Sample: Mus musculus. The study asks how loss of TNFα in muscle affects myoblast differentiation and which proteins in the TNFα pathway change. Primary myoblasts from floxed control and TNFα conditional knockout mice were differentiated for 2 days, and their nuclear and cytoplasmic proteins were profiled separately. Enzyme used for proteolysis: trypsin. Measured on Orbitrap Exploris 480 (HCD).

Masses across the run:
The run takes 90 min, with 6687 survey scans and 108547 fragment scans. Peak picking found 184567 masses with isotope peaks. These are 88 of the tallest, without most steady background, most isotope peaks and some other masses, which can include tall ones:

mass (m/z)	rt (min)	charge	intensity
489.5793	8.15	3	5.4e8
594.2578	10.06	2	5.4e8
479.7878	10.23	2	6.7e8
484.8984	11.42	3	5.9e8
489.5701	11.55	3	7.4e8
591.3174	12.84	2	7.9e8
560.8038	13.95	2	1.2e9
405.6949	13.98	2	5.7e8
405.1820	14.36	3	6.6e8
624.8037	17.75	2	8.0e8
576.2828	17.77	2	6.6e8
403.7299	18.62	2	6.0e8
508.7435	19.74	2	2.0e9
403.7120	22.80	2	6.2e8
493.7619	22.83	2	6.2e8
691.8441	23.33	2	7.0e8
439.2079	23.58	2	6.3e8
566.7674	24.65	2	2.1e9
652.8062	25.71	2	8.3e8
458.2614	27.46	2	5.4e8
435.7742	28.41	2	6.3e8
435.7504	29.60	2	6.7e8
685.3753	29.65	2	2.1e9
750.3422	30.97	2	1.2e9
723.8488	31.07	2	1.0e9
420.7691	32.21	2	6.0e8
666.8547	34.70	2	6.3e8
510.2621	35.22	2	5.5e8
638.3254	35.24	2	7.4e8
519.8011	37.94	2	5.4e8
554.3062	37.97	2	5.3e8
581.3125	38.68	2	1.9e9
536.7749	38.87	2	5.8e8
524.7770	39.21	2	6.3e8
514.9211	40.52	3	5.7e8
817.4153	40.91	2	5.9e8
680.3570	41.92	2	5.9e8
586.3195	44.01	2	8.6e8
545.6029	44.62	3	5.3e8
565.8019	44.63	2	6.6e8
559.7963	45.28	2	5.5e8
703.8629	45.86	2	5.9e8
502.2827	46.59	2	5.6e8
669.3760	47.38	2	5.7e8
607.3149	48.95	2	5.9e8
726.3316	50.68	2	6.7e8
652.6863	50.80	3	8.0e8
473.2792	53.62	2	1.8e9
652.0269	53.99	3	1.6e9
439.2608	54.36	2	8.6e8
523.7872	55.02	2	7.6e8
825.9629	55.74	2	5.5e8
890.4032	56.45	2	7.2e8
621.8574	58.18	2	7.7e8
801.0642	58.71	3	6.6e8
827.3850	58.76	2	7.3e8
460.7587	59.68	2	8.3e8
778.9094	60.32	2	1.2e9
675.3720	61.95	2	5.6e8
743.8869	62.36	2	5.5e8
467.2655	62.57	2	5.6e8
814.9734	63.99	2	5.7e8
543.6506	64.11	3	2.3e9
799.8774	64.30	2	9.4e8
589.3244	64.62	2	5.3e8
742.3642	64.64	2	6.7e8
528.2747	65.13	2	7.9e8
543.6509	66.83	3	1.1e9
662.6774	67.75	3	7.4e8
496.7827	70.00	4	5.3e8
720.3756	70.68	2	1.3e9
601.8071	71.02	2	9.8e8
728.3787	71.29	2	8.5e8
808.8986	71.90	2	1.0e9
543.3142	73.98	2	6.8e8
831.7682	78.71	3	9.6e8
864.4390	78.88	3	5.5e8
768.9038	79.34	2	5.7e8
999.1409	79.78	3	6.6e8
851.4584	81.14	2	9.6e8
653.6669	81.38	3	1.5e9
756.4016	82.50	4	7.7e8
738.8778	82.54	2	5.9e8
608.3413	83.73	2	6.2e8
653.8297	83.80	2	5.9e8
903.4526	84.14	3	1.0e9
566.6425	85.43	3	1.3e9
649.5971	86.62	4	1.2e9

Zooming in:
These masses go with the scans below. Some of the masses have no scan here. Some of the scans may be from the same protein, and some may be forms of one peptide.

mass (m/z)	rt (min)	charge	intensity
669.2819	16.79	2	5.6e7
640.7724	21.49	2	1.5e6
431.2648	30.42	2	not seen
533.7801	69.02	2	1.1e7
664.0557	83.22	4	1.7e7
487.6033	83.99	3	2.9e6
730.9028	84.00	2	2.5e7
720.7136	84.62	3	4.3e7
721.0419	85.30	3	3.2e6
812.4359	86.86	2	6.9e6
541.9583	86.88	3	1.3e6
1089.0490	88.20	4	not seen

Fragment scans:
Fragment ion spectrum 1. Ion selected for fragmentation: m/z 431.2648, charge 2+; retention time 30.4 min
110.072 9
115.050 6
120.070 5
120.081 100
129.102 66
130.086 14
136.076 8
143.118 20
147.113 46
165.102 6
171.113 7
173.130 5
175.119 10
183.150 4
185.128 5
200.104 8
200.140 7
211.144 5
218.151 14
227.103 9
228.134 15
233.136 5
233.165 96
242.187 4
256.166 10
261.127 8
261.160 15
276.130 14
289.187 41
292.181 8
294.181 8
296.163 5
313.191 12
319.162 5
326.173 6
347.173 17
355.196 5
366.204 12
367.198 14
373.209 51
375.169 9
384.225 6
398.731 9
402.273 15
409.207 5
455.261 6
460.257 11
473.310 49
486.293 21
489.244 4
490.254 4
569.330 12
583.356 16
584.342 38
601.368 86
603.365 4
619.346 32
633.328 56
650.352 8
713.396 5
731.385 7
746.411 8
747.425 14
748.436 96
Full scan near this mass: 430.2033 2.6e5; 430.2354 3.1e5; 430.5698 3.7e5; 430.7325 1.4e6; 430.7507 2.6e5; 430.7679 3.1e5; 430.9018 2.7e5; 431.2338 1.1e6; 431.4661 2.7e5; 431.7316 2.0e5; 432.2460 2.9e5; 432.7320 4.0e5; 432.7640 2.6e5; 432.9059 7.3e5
Suggested sequence: IFQAIAAK
Match probability: 0.99
Competing matches: none found
From: 6-phosphogluconate dehydrogenase, decarboxylating (Pgd, Q9DCD0)
What each peak is:
110.072 9 n/a
115.050 6 n/a
120.070 5 n/a
120.081 100 imm F
129.102 66 y1-H2O
130.086 14 y1-NH3
136.076 8 n/a
143.118 20 n/a
147.113 46 y1
165.102 6 n/a
171.113 7 n/a
173.130 5 n/a
175.119 10 n/a
183.150 4 n/a
185.128 5 int(AI)
200.104 8 int(QA)
200.140 7 y2-H2O
211.144 5 n/a
218.151 14 y2
227.103 9 n/a
228.134 15 n/a
233.136 5 n/a
233.165 96 a2
242.187 4 n/a
256.166 10 int(AIA)
261.127 8 n/a
261.160 15 b2
276.130 14 n/a
289.187 41 y3
292.181 8 n/a
294.181 8 n/a
296.163 5 n/a
313.191 12 n/a
319.162 5 n/a
326.173 6 n/a
347.173 17 int(FQA)
355.196 5 n/a
366.204 12 n/a
367.198 14 n/a
373.209 51 n/a
375.169 9 n/a
384.225 6 int(QAIA)
398.731 9 n/a
402.273 15 y4
409.207 5 n/a
455.261 6 n/a
460.257 11 b4
473.310 49 y5
486.293 21 n/a
489.244 4 n/a
490.254 4 n/a
569.330 12 n/a
583.356 16 n/a
584.342 38 y6-NH3
601.368 86 y6
603.365 4 n/a
619.346 32 n/a
633.328 56 n/a
650.352 8 n/a
713.396 5 n/a
731.385 7 n/a
746.411 8 n/a
747.425 14 n/a
748.436 96 y7

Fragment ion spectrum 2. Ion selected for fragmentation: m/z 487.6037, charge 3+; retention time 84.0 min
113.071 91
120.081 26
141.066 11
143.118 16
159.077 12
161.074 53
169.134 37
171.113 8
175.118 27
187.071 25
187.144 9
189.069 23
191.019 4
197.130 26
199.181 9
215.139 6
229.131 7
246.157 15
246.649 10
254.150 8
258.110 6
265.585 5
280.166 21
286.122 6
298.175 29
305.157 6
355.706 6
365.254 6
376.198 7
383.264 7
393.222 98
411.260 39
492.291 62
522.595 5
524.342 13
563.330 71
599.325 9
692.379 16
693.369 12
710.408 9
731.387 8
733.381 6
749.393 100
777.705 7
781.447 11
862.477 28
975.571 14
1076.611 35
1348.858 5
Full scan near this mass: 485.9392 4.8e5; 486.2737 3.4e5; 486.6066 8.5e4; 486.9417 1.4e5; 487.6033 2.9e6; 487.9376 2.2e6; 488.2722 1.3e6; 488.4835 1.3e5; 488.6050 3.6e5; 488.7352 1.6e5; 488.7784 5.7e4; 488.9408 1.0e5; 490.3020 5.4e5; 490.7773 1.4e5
Suggested sequence: GMPVTLIGEAVFAR
Match probability: 0.99
Competing matches: none found
From: 6-phosphogluconate dehydrogenase, decarboxylating (Pgd, Q9DCD0)
What each peak is:
113.071 91 n/a
120.081 26 imm F
141.066 11 n/a
143.118 16 int(IG-CO)
159.077 12 int(GE-CO)
161.074 53 a2
169.134 37 int(PV-CO)
171.113 8 int(IG)
175.118 27 y1
187.071 25 int(GE)
187.144 9 int(TL-CO)
189.069 23 b2
191.019 4 n/a
197.130 26 int(PV)
199.181 9 n/a
215.139 6 int(TL)
229.131 7 y2-NH3
246.157 15 y2
246.649 10 y4^2
254.150 8 n/a
258.110 6 int(GEA)
265.585 5 n/a
280.166 21 int(PVT-H2O)
286.122 6 b3
298.175 29 int(PVT)
305.157 6 n/a
355.706 6 n/a
365.254 6 n/a
376.198 7 y3-NH3
383.264 7 n/a
393.222 98 y3
411.260 39 int(PVTL)
492.291 62 y4
522.595 5 n/a
524.342 13 int(PVTLI)
563.330 71 y5
599.325 9 b6
692.379 16 y6
693.369 12 n/a
710.408 9 n/a
731.387 8 y7-H2O
733.381 6 n/a
749.393 100 y7
777.705 7 n/a
781.447 11 n/a
862.477 28 y8
975.571 14 y9
1076.611 35 y10
1348.858 5 n/a

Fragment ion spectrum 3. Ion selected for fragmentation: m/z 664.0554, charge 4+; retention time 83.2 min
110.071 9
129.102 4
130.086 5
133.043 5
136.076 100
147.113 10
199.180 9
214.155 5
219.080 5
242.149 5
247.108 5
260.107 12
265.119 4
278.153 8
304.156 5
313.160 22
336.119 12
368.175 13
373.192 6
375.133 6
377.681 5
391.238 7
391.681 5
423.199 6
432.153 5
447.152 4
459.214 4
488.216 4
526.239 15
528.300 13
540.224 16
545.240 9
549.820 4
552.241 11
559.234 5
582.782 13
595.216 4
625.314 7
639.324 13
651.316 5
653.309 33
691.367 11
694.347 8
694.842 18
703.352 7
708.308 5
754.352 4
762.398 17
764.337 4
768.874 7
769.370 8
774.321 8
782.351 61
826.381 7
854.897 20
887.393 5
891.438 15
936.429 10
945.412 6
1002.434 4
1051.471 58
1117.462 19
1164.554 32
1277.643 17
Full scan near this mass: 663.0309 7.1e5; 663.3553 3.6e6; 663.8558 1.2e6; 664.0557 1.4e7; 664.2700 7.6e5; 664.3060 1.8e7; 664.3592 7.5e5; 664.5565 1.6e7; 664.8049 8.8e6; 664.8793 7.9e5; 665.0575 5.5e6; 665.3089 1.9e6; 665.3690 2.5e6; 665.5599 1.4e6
Suggested sequence: MVHN(deam)GIEYGDMQLIC(cam)EAYHLMK
Match probability: 0.95
Competing matches: none found
From: 6-phosphogluconate dehydrogenase, decarboxylating (Pgd, Q9DCD0)
What each peak is:
110.071 9 imm H
129.102 4 y1-H2O
130.086 5 y1-NH3
133.043 5 imm C(cam)
136.076 100 imm Y
147.113 10 y1
199.180 9 n/a
214.155 5 int(QL-CO)
219.080 5 n/a
242.149 5 int(QL)
247.108 5 n/a
260.107 12 int(MQ)
265.119 4 n/a
278.153 8 y2
304.156 5 n/a
313.160 22 n/a
336.119 12 int(YGD)
368.175 13 b3
373.192 6 y6-NH3^2
375.133 6 int(DMQ)
377.681 5 n/a
391.238 7 y3
391.681 5 b7^2
423.199 6 int(HN(deam)GI)
432.153 5 int(GDMQ)
447.152 4 n/a
459.214 4 n/a
488.216 4 int(DMQL)
526.239 15 y8^2
528.300 13 y4
540.224 16 b5
545.240 9 n/a
549.820 4 n/a
552.241 11 n/a
559.234 5 b10^2
582.782 13 y9^2
595.216 4 n/a
625.314 7 a6
639.324 13 y10^2
651.316 5 n/a
653.309 33 b6
691.367 11 n/a
694.347 8 y11-H2O^2
694.842 18 y11-NH3^2
703.352 7 y11^2
708.308 5 n/a
754.352 4 a7
762.398 17 y6
764.337 4 b7-H2O
768.874 7 y12^2
769.370 8 y12^2 M+1
774.321 8 n/a
782.351 61 b7
826.381 7 y13^2
854.897 20 y14^2
887.393 5 n/a
891.438 15 y7
936.429 10 y15^2
945.412 6 b8
1002.434 4 b9
1051.471 58 y8
1117.462 19 b10
1164.554 32 y9
1277.643 17 y10

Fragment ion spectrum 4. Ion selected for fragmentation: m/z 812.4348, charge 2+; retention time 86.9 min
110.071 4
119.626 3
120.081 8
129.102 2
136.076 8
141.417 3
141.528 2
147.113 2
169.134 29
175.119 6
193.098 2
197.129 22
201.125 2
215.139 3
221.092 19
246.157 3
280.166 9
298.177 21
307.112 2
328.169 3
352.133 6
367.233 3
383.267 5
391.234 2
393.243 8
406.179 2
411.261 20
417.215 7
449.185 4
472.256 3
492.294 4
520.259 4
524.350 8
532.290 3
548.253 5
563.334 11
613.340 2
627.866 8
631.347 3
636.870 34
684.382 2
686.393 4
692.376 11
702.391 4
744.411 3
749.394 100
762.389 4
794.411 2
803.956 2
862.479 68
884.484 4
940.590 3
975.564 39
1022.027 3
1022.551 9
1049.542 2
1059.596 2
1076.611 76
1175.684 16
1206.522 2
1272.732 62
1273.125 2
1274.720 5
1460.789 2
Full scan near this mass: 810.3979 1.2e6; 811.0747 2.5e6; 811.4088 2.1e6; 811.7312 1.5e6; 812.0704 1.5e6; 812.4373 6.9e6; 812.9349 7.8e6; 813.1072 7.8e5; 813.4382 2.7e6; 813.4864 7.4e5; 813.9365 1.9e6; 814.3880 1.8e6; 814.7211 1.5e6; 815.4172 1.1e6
Against scan 2, this peptide measures about 163.07 Da heavier. Shared peaks include that scan's y2, y4, y5, y6, y7, y8, y9 and y10. Moved by the same mass: scan 2's b2 to 352.133 (b3 here), b3 to 449.185 (b4 here), b6 to 762.389 (b7 here).
Suggested sequence: YGMPVTLIGEAVFAR
Match probability: 0.99
Competing matches: none found
From: 6-phosphogluconate dehydrogenase, decarboxylating (Pgd, Q9DCD0)
What each peak is:
110.071 4 n/a
119.626 3 n/a
120.081 8 imm F
129.102 2 n/a
136.076 8 imm Y
141.417 3 n/a
141.528 2 n/a
147.113 2 n/a
169.134 29 int(PV-CO)
175.119 6 y1
193.098 2 a2
197.129 22 int(PV)
201.125 2 int(VT)
215.139 3 int(TL)
221.092 19 b2
246.157 3 y2
280.166 9 int(PVT-H2O)
298.177 21 int(PVT)
307.112 2 n/a
328.169 3 int(MPV)
352.133 6 b3
367.233 3 n/a
383.267 5 n/a
391.234 2 n/a
393.243 8 n/a
406.179 2 n/a
411.261 20 int(PVTL)
417.215 7 n/a
449.185 4 b4
472.256 3 n/a
492.294 4 y4
520.259 4 a5
524.350 8 n/a
532.290 3 n/a
548.253 5 b5
563.334 11 y5
613.340 2 n/a
627.866 8 y12-H2O^2
631.347 3 n/a
636.870 34 y12^2
684.382 2 n/a
686.393 4 n/a
692.376 11 y6
702.391 4 y13^2
744.411 3 n/a
749.394 100 y7
762.389 4 b7
794.411 2 n/a
803.956 2 n/a
862.479 68 y8
884.484 4 n/a
940.590 3 n/a
975.564 39 y9
1022.027 3 n/a
1022.551 9 n/a
1049.542 2 n/a
1059.596 2 n/a
1076.611 76 y10
1175.684 16 y11
1206.522 2 n/a
1272.732 62 y12
1273.125 2 n/a
1274.720 5 n/a
1460.789 2 y14

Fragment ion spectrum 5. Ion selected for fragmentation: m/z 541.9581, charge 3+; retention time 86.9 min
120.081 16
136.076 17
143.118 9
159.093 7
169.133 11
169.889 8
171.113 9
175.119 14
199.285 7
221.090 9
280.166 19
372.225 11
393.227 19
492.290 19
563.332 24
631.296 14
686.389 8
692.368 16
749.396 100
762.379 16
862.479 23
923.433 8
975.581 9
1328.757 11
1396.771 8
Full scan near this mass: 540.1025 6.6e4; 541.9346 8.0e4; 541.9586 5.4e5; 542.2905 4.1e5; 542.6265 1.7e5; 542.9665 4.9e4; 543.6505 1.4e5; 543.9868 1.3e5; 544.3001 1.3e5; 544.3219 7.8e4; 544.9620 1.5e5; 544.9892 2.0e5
The same neutral mass as scan 4, in a different charge state and at about the same time. Shared peaks include scan 4's b7, y1, y4, y5, y6, y7, y8 and y9.
Suggested sequence: YGMPVTLIGEAVFAR
Match probability: 0.99
Competing matches: none found
From: 6-phosphogluconate dehydrogenase, decarboxylating (Pgd, Q9DCD0)
What each peak is:
120.081 16 imm F
136.076 17 imm Y
143.118 9 int(IG-CO)
159.093 7 n/a
169.133 11 n/a
169.889 8 n/a
171.113 9 int(IG)
175.119 14 y1
199.285 7 n/a
221.090 9 b2
280.166 19 n/a
372.225 11 n/a
393.227 19 y3
492.290 19 y4
563.332 24 y5
631.296 14 b6-H2O
686.389 8 n/a
692.368 16 y6
749.396 100 y7
762.379 16 b7
862.479 23 y8
923.433 8 n/a
975.581 9 y9
1328.757 11 n/a
1396.771 8 n/a

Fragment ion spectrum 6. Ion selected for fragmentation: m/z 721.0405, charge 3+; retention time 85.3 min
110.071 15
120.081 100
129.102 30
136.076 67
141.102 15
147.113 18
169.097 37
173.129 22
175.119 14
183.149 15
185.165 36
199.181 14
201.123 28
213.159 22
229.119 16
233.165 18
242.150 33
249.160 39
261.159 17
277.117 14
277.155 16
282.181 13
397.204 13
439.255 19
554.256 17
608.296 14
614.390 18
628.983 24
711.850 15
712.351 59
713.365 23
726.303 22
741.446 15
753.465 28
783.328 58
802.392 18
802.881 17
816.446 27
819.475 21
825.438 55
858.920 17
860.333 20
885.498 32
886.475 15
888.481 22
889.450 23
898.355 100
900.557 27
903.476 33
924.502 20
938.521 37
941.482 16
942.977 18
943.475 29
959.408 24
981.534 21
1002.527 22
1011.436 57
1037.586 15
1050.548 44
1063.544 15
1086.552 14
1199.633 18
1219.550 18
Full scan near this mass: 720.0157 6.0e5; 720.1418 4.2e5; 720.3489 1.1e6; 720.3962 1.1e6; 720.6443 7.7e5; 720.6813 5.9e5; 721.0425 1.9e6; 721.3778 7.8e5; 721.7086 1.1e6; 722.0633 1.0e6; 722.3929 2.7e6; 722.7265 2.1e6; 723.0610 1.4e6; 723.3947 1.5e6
Suggested sequence: LVPLLDTGDIIIDGGN(deam)SEYR
Match probability: 0.85
Competing matches: none found
From: 6-phosphogluconate dehydrogenase, decarboxylating (Pgd, Q9DCD0)
What each peak is:
110.071 15 n/a
120.081 100 n/a
129.102 30 n/a
136.076 67 imm Y
141.102 15 n/a
147.113 18 n/a
169.097 37 n/a
173.129 22 n/a
175.119 14 y1
183.149 15 n/a
185.165 36 a2
199.181 14 n/a
201.123 28 n/a
213.159 22 b2
229.119 16 n/a
233.165 18 n/a
242.150 33 n/a
249.160 39 n/a
261.159 17 n/a
277.117 14 n/a
277.155 16 n/a
282.181 13 n/a
397.204 13 n/a
439.255 19 int(PLLD)
554.256 17 y4
608.296 14 n/a
614.390 18 n/a
628.983 24 n/a
711.850 15 n/a
712.351 59 n/a
713.365 23 n/a
726.303 22 y6
741.446 15 n/a
753.465 28 n/a
783.328 58 y7
802.392 18 n/a
802.881 17 n/a
816.446 27 n/a
819.475 21 n/a
825.438 55 n/a
858.920 17 n/a
860.333 20 n/a
885.498 32 n/a
886.475 15 n/a
888.481 22 n/a
889.450 23 n/a
898.355 100 y8
900.557 27 n/a
903.476 33 n/a
924.502 20 b9
938.521 37 n/a
941.482 16 n/a
942.977 18 n/a
943.475 29 n/a
959.408 24 n/a
981.534 21 n/a
1002.527 22 n/a
1011.436 57 y9
1037.586 15 b10
1050.548 44 n/a
1063.544 15 n/a
1086.552 14 n/a
1199.633 18 n/a
1219.550 18 n/a

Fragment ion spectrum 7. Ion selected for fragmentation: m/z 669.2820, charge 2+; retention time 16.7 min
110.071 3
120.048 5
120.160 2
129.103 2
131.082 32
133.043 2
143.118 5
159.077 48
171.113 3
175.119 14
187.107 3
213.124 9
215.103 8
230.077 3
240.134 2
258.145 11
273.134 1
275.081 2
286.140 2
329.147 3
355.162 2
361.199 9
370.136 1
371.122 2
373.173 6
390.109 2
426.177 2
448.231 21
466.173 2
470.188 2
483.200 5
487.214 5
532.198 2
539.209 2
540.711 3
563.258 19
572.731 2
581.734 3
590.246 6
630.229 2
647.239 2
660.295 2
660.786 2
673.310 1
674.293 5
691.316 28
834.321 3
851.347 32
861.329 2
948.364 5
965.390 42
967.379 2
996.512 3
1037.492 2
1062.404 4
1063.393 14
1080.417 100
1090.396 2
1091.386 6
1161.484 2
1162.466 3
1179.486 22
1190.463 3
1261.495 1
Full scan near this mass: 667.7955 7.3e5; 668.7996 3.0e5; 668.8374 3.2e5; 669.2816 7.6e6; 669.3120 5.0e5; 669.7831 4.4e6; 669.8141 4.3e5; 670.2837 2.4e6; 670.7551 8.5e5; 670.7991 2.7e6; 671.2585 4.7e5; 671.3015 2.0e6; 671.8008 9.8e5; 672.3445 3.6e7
Suggested sequence: SAVDNC(cam)QDSWR
Match probability: 0.99
Competing matches: none found
From: 6-phosphogluconate dehydrogenase, decarboxylating (Pgd, Q9DCD0)
What each peak is:
110.071 3 n/a
120.048 5 n/a
120.160 2 n/a
129.103 2 n/a
131.082 32 a2
133.043 2 imm C(cam)
143.118 5 int(AV-CO)
159.077 48 b2
171.113 3 int(AV)
175.119 14 y1
187.107 3 int(VD-CO)
213.124 9 n/a
215.103 8 int(VD)
230.077 3 int(DN)
240.134 2 b3-H2O
258.145 11 b3
273.134 1 n/a
275.081 2 int(NC(cam))
286.140 2 int(AVD)
329.147 3 int(VDN)
355.162 2 b4-H2O
361.199 9 y2
370.136 1 n/a
371.122 2 n/a
373.173 6 b4
390.109 2 int(DNC(cam))
426.177 2 y6^2
448.231 21 y3
466.173 2 n/a
470.188 2 b5-NH3
483.200 5 y7^2
487.214 5 b5
532.198 2 y8-NH3^2
539.209 2 n/a
540.711 3 y8^2
563.258 19 y4
572.731 2 n/a
581.734 3 y9-NH3^2
590.246 6 y9^2
630.229 2 n/a
647.239 2 n/a
660.295 2 n/a
660.786 2 n/a
673.310 1 y5-H2O
674.293 5 y5-NH3
691.316 28 y5
834.321 3 y6-NH3
851.347 32 y6
861.329 2 n/a
948.364 5 y7-NH3
965.390 42 y7
967.379 2 n/a
996.512 3 n/a
1037.492 2 n/a
1062.404 4 y8-H2O
1063.393 14 y8-NH3
1080.417 100 y8
1090.396 2 n/a
1091.386 6 n/a
1161.484 2 y9-H2O
1162.466 3 y9-NH3
1179.486 22 y9
1190.463 3 n/a
1261.495 1 n/a

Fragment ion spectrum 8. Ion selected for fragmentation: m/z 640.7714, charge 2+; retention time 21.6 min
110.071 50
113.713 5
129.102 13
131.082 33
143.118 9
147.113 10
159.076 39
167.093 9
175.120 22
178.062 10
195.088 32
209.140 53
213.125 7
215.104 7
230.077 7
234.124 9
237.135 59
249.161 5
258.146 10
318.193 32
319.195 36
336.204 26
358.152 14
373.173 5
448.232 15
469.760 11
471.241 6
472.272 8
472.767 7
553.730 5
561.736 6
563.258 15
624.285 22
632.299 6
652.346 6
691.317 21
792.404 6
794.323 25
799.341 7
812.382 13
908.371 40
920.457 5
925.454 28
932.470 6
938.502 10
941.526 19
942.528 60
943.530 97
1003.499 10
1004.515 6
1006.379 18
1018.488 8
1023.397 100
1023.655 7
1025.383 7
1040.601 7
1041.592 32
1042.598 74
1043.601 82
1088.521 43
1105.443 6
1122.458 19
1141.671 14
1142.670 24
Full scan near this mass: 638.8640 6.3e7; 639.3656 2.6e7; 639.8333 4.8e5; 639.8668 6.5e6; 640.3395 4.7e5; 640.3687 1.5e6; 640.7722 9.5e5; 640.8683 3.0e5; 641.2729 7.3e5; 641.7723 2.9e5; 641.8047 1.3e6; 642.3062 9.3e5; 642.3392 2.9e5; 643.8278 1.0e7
Against scan 7, the neutral mass is about 57.02 Da lighter. Shared peaks include scan 7's b2, b3, b4, y1, y3, y4 and y5. Shifted by that mass, divided by the ion's charge: that scan's y6 to 794.323, y7 to 908.371, y8 to 1023.397, y9 to 1122.458, y9^2 to 561.736.
Suggested sequence: SAVDNCQDSWR
Match probability: 0.99
Competing matches: none found
From: 6-phosphogluconate dehydrogenase, decarboxylating (Pgd, Q9DCD0)
What each peak is:
110.071 50 n/a
113.713 5 n/a
129.102 13 n/a
131.082 33 a2
143.118 9 n/a
147.113 10 n/a
159.076 39 b2
167.093 9 n/a
175.120 22 y1
178.062 10 n/a
195.088 32 n/a
209.140 53 n/a
213.125 7 n/a
215.104 7 n/a
230.077 7 n/a
234.124 9 n/a
237.135 59 n/a
249.161 5 n/a
258.146 10 b3
318.193 32 n/a
319.195 36 n/a
336.204 26 n/a
358.152 14 n/a
373.173 5 b4
448.232 15 y3
469.760 11 n/a
471.241 6 n/a
472.272 8 n/a
472.767 7 n/a
553.730 5 n/a
561.736 6 y9^2
563.258 15 y4
624.285 22 n/a
632.299 6 n/a
652.346 6 n/a
691.317 21 y5
792.404 6 n/a
794.323 25 y6
799.341 7 n/a
812.382 13 n/a
908.371 40 y7
920.457 5 n/a
925.454 28 n/a
932.470 6 n/a
938.502 10 n/a
941.526 19 n/a
942.528 60 n/a
943.530 97 n/a
1003.499 10 n/a
1004.515 6 n/a
1006.379 18 y8-NH3
1018.488 8 n/a
1023.397 100 y8
1023.655 7 n/a
1025.383 7 n/a
1040.601 7 n/a
1041.592 32 n/a
1042.598 74 n/a
1043.601 82 n/a
1088.521 43 n/a
1105.443 6 y9-NH3
1122.458 19 y9
1141.671 14 n/a
1142.670 24 n/a

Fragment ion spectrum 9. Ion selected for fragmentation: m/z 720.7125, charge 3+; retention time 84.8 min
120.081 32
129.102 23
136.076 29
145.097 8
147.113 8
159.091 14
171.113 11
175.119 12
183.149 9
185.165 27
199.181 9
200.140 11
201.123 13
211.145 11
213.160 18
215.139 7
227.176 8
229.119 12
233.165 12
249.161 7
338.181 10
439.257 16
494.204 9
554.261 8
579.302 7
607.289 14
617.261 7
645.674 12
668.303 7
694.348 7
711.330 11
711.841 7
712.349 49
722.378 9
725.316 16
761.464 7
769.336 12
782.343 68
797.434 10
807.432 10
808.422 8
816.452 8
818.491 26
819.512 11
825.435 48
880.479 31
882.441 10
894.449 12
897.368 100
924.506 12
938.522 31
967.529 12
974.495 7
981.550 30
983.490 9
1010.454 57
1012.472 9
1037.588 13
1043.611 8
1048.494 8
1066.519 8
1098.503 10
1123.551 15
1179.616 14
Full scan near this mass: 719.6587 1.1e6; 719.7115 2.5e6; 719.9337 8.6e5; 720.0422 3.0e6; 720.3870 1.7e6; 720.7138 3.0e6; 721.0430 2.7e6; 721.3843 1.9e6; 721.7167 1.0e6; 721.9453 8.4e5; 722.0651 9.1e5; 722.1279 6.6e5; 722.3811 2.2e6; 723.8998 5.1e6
Relative to scan 6, the neutral mass is about 0.98 Da lighter. Recurring here: scan 6's b2, b9, b10, y1 and y4. Shifted by that mass: scan 6's y6 to 725.316, y7 to 782.343, y8 to 897.368, y9 to 1010.454.
Suggested sequence: LVPLLDTGDIIIDGGNSEYR
Match probability: 0.99
Competing matches: none found
From: 6-phosphogluconate dehydrogenase, decarboxylating (Pgd, Q9DCD0)
What each peak is:
120.081 32 n/a
129.102 23 n/a
136.076 29 imm Y
145.097 8 n/a
147.113 8 n/a
159.091 14 n/a
171.113 11 n/a
175.119 12 y1
183.149 9 n/a
185.165 27 a2
199.181 9 n/a
200.140 11 n/a
201.123 13 n/a
211.145 11 n/a
213.160 18 b2
215.139 7 n/a
227.176 8 n/a
229.119 12 n/a
233.165 12 n/a
249.161 7 n/a
338.181 10 y2
439.257 16 int(PLLD)
494.204 9 n/a
554.261 8 y4
579.302 7 n/a
607.289 14 n/a
617.261 7 n/a
645.674 12 n/a
668.303 7 y5
694.348 7 n/a
711.330 11 n/a
711.841 7 n/a
712.349 49 n/a
722.378 9 n/a
725.316 16 y6
761.464 7 n/a
769.336 12 n/a
782.343 68 y7
797.434 10 n/a
807.432 10 n/a
808.422 8 n/a
816.452 8 n/a
818.491 26 n/a
819.512 11 n/a
825.435 48 n/a
880.479 31 n/a
882.441 10 n/a
894.449 12 n/a
897.368 100 y8
924.506 12 b9
938.522 31 n/a
967.529 12 n/a
974.495 7 y18^2
981.550 30 n/a
983.490 9 n/a
1010.454 57 y9
1012.472 9 n/a
1037.588 13 b10
1043.611 8 n/a
1048.494 8 n/a
1066.519 8 n/a
1098.503 10 n/a
1123.551 15 y10
1179.616 14 n/a

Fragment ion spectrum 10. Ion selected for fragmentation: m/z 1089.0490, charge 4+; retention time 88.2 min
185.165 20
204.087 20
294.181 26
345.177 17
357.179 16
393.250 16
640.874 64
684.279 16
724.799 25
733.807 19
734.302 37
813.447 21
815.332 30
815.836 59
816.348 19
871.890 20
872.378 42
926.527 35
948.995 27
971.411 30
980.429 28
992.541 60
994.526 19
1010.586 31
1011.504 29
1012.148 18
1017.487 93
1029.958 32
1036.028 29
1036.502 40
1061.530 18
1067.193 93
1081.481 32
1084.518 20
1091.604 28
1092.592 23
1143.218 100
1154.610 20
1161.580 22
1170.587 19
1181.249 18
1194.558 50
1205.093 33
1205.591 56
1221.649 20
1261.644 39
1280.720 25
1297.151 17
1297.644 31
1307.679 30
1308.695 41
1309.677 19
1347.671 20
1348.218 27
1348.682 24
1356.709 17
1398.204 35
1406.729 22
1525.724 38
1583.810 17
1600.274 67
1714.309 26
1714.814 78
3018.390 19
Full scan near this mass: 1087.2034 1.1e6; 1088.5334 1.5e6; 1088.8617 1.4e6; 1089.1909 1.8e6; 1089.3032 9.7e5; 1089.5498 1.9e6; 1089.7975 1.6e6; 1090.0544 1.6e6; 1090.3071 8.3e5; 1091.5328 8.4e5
Suggested sequence: VISTGVQAGIPMPC(cam)FTTALSFYDGYRHEMLPANLIQAQR
Match probability: 0.90
Competing matches: none found
From: 6-phosphogluconate dehydrogenase, decarboxylating (Pgd, Q9DCD0)
What each peak is:
185.165 20 a2
204.087 20 n/a
294.181 26 n/a
345.177 17 int(STGV)
357.179 16 n/a
393.250 16 n/a
640.874 64 n/a
684.279 16 n/a
724.799 25 n/a
733.807 19 n/a
734.302 37 int(PMPC(cam)FT)
813.447 21 b9
815.332 30 n/a
815.836 59 n/a
816.348 19 n/a
871.890 20 n/a
872.378 42 n/a
926.527 35 b10
948.995 27 y16^2
971.411 30 n/a
980.429 28 n/a
992.541 60 n/a
994.526 19 n/a
1010.586 31 y9
1011.504 29 n/a
1012.148 18 n/a
1017.487 93 n/a
1029.958 32 n/a
1036.028 29 n/a
1036.502 40 n/a
1061.530 18 n/a
1067.193 93 y27^3
1081.481 32 n/a
1084.518 20 n/a
1091.604 28 n/a
1092.592 23 n/a
1143.218 100 y29^3
1154.610 20 b12
1161.580 22 y19^2
1170.587 19 n/a
1181.249 18 n/a
1194.558 50 n/a
1205.093 33 y20^2
1205.591 56 y20^2 M+1
1221.649 20 n/a
1261.644 39 y21^2
1280.720 25 n/a
1297.151 17 y22^2
1297.644 31 y22^2 M+1
1307.679 30 n/a
1308.695 41 n/a
1309.677 19 n/a
1347.671 20 y23^2
1348.218 27 n/a
1348.682 24 n/a
1356.709 17 n/a
1398.204 35 y24^2
1406.729 22 n/a
1525.724 38 n/a
1583.810 17 n/a
1600.274 67 y27^2
1714.309 26 y29^2
1714.814 78 y29^2 M+1
3018.390 19 n/a

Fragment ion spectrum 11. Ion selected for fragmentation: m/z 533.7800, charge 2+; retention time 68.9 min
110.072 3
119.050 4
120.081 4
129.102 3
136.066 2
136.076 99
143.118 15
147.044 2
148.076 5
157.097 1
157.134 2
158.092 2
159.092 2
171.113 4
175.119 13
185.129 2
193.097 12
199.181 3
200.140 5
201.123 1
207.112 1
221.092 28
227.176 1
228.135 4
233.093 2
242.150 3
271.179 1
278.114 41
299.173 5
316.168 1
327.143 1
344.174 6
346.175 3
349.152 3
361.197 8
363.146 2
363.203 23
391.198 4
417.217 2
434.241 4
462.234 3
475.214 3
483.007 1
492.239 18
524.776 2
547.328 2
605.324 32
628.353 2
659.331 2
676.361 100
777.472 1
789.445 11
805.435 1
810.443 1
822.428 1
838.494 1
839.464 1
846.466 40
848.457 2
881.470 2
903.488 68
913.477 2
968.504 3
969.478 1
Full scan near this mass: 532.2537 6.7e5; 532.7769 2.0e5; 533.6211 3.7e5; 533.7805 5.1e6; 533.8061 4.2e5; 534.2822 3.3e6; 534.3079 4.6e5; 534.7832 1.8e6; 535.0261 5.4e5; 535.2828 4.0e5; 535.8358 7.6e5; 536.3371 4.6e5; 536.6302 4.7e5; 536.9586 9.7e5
Suggested sequence: YGGIALMWR
Match probability: 0.99
Competing matches: none found
From: 6-phosphogluconate dehydrogenase, decarboxylating (Pgd, Q9DCD0)
What each peak is:
110.072 3 n/a
119.050 4 n/a
120.081 4 n/a
129.102 3 n/a
136.066 2 n/a
136.076 99 imm Y
143.118 15 int(GI-CO)
147.044 2 n/a
148.076 5 n/a
157.097 1 n/a
157.134 2 int(IA-CO)
158.092 2 y1-NH3
159.092 2 imm W
171.113 4 int(GI)
175.119 13 y1
185.129 2 int(IA)
193.097 12 a2
199.181 3 n/a
200.140 5 n/a
201.123 1 n/a
207.112 1 n/a
221.092 28 b2
227.176 1 n/a
228.135 4 int(GGI)
233.093 2 n/a
242.150 3 int(GIA)
271.179 1 n/a
278.114 41 b3
299.173 5 int(GGIA)
316.168 1 int(ALM)
327.143 1 n/a
344.174 6 y2-NH3
346.175 3 n/a
349.152 3 n/a
361.197 8 y2
363.146 2 n/a
363.203 23 a4
391.198 4 b4
417.217 2 n/a
434.241 4 a5
462.234 3 b5
475.214 3 y3-NH3
483.007 1 n/a
492.239 18 y3
524.776 2 precursor-H2O^2
547.328 2 n/a
605.324 32 y4
628.353 2 n/a
659.331 2 y5-NH3
676.361 100 y5
777.472 1 n/a
789.445 11 y6
805.435 1 n/a
810.443 1 n/a
822.428 1 n/a
838.494 1 n/a
839.464 1 n/a
846.466 40 y7
848.457 2 n/a
881.470 2 n/a
903.488 68 y8
913.477 2 n/a
968.504 3 n/a
969.478 1 n/a

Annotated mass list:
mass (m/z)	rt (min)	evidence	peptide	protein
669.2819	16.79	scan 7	SAVDNC(cam)QDSWR	Pgd
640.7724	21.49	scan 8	SAVDNCQDSWR	Pgd
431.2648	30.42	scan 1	IFQAIAAK	Pgd
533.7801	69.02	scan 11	YGGIALMWR	Pgd
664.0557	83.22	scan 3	MVHN(deam)GIEYGDMQLIC(cam)EAYHLMK	Pgd
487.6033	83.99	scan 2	GMPVTLIGEAVFAR	Pgd
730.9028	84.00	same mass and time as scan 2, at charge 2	GMPVTLIGEAVFAR	Pgd
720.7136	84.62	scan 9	LVPLLDTGDIIIDGGNSEYR	Pgd
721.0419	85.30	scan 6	LVPLLDTGDIIIDGGN(deam)SEYR	Pgd
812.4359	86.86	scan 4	YGMPVTLIGEAVFAR	Pgd
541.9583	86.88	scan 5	YGMPVTLIGEAVFAR	Pgd
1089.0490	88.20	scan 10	VISTGVQAGIPMPC(cam)FTTALSFYDGYRHEMLPANLIQAQR	Pgd

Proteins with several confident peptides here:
- Scans 1, 2, 3, 4, 5, 6, 7, 8, 9, 10 and 11: 8 peptides of 6-phosphogluconate dehydrogenase, decarboxylating (Pgd, Q9DCD0). These scans cover residues 88-107, 156-163, 185-206, 274-288, 355-363, 397-407 and 409-447 of its 483 residues.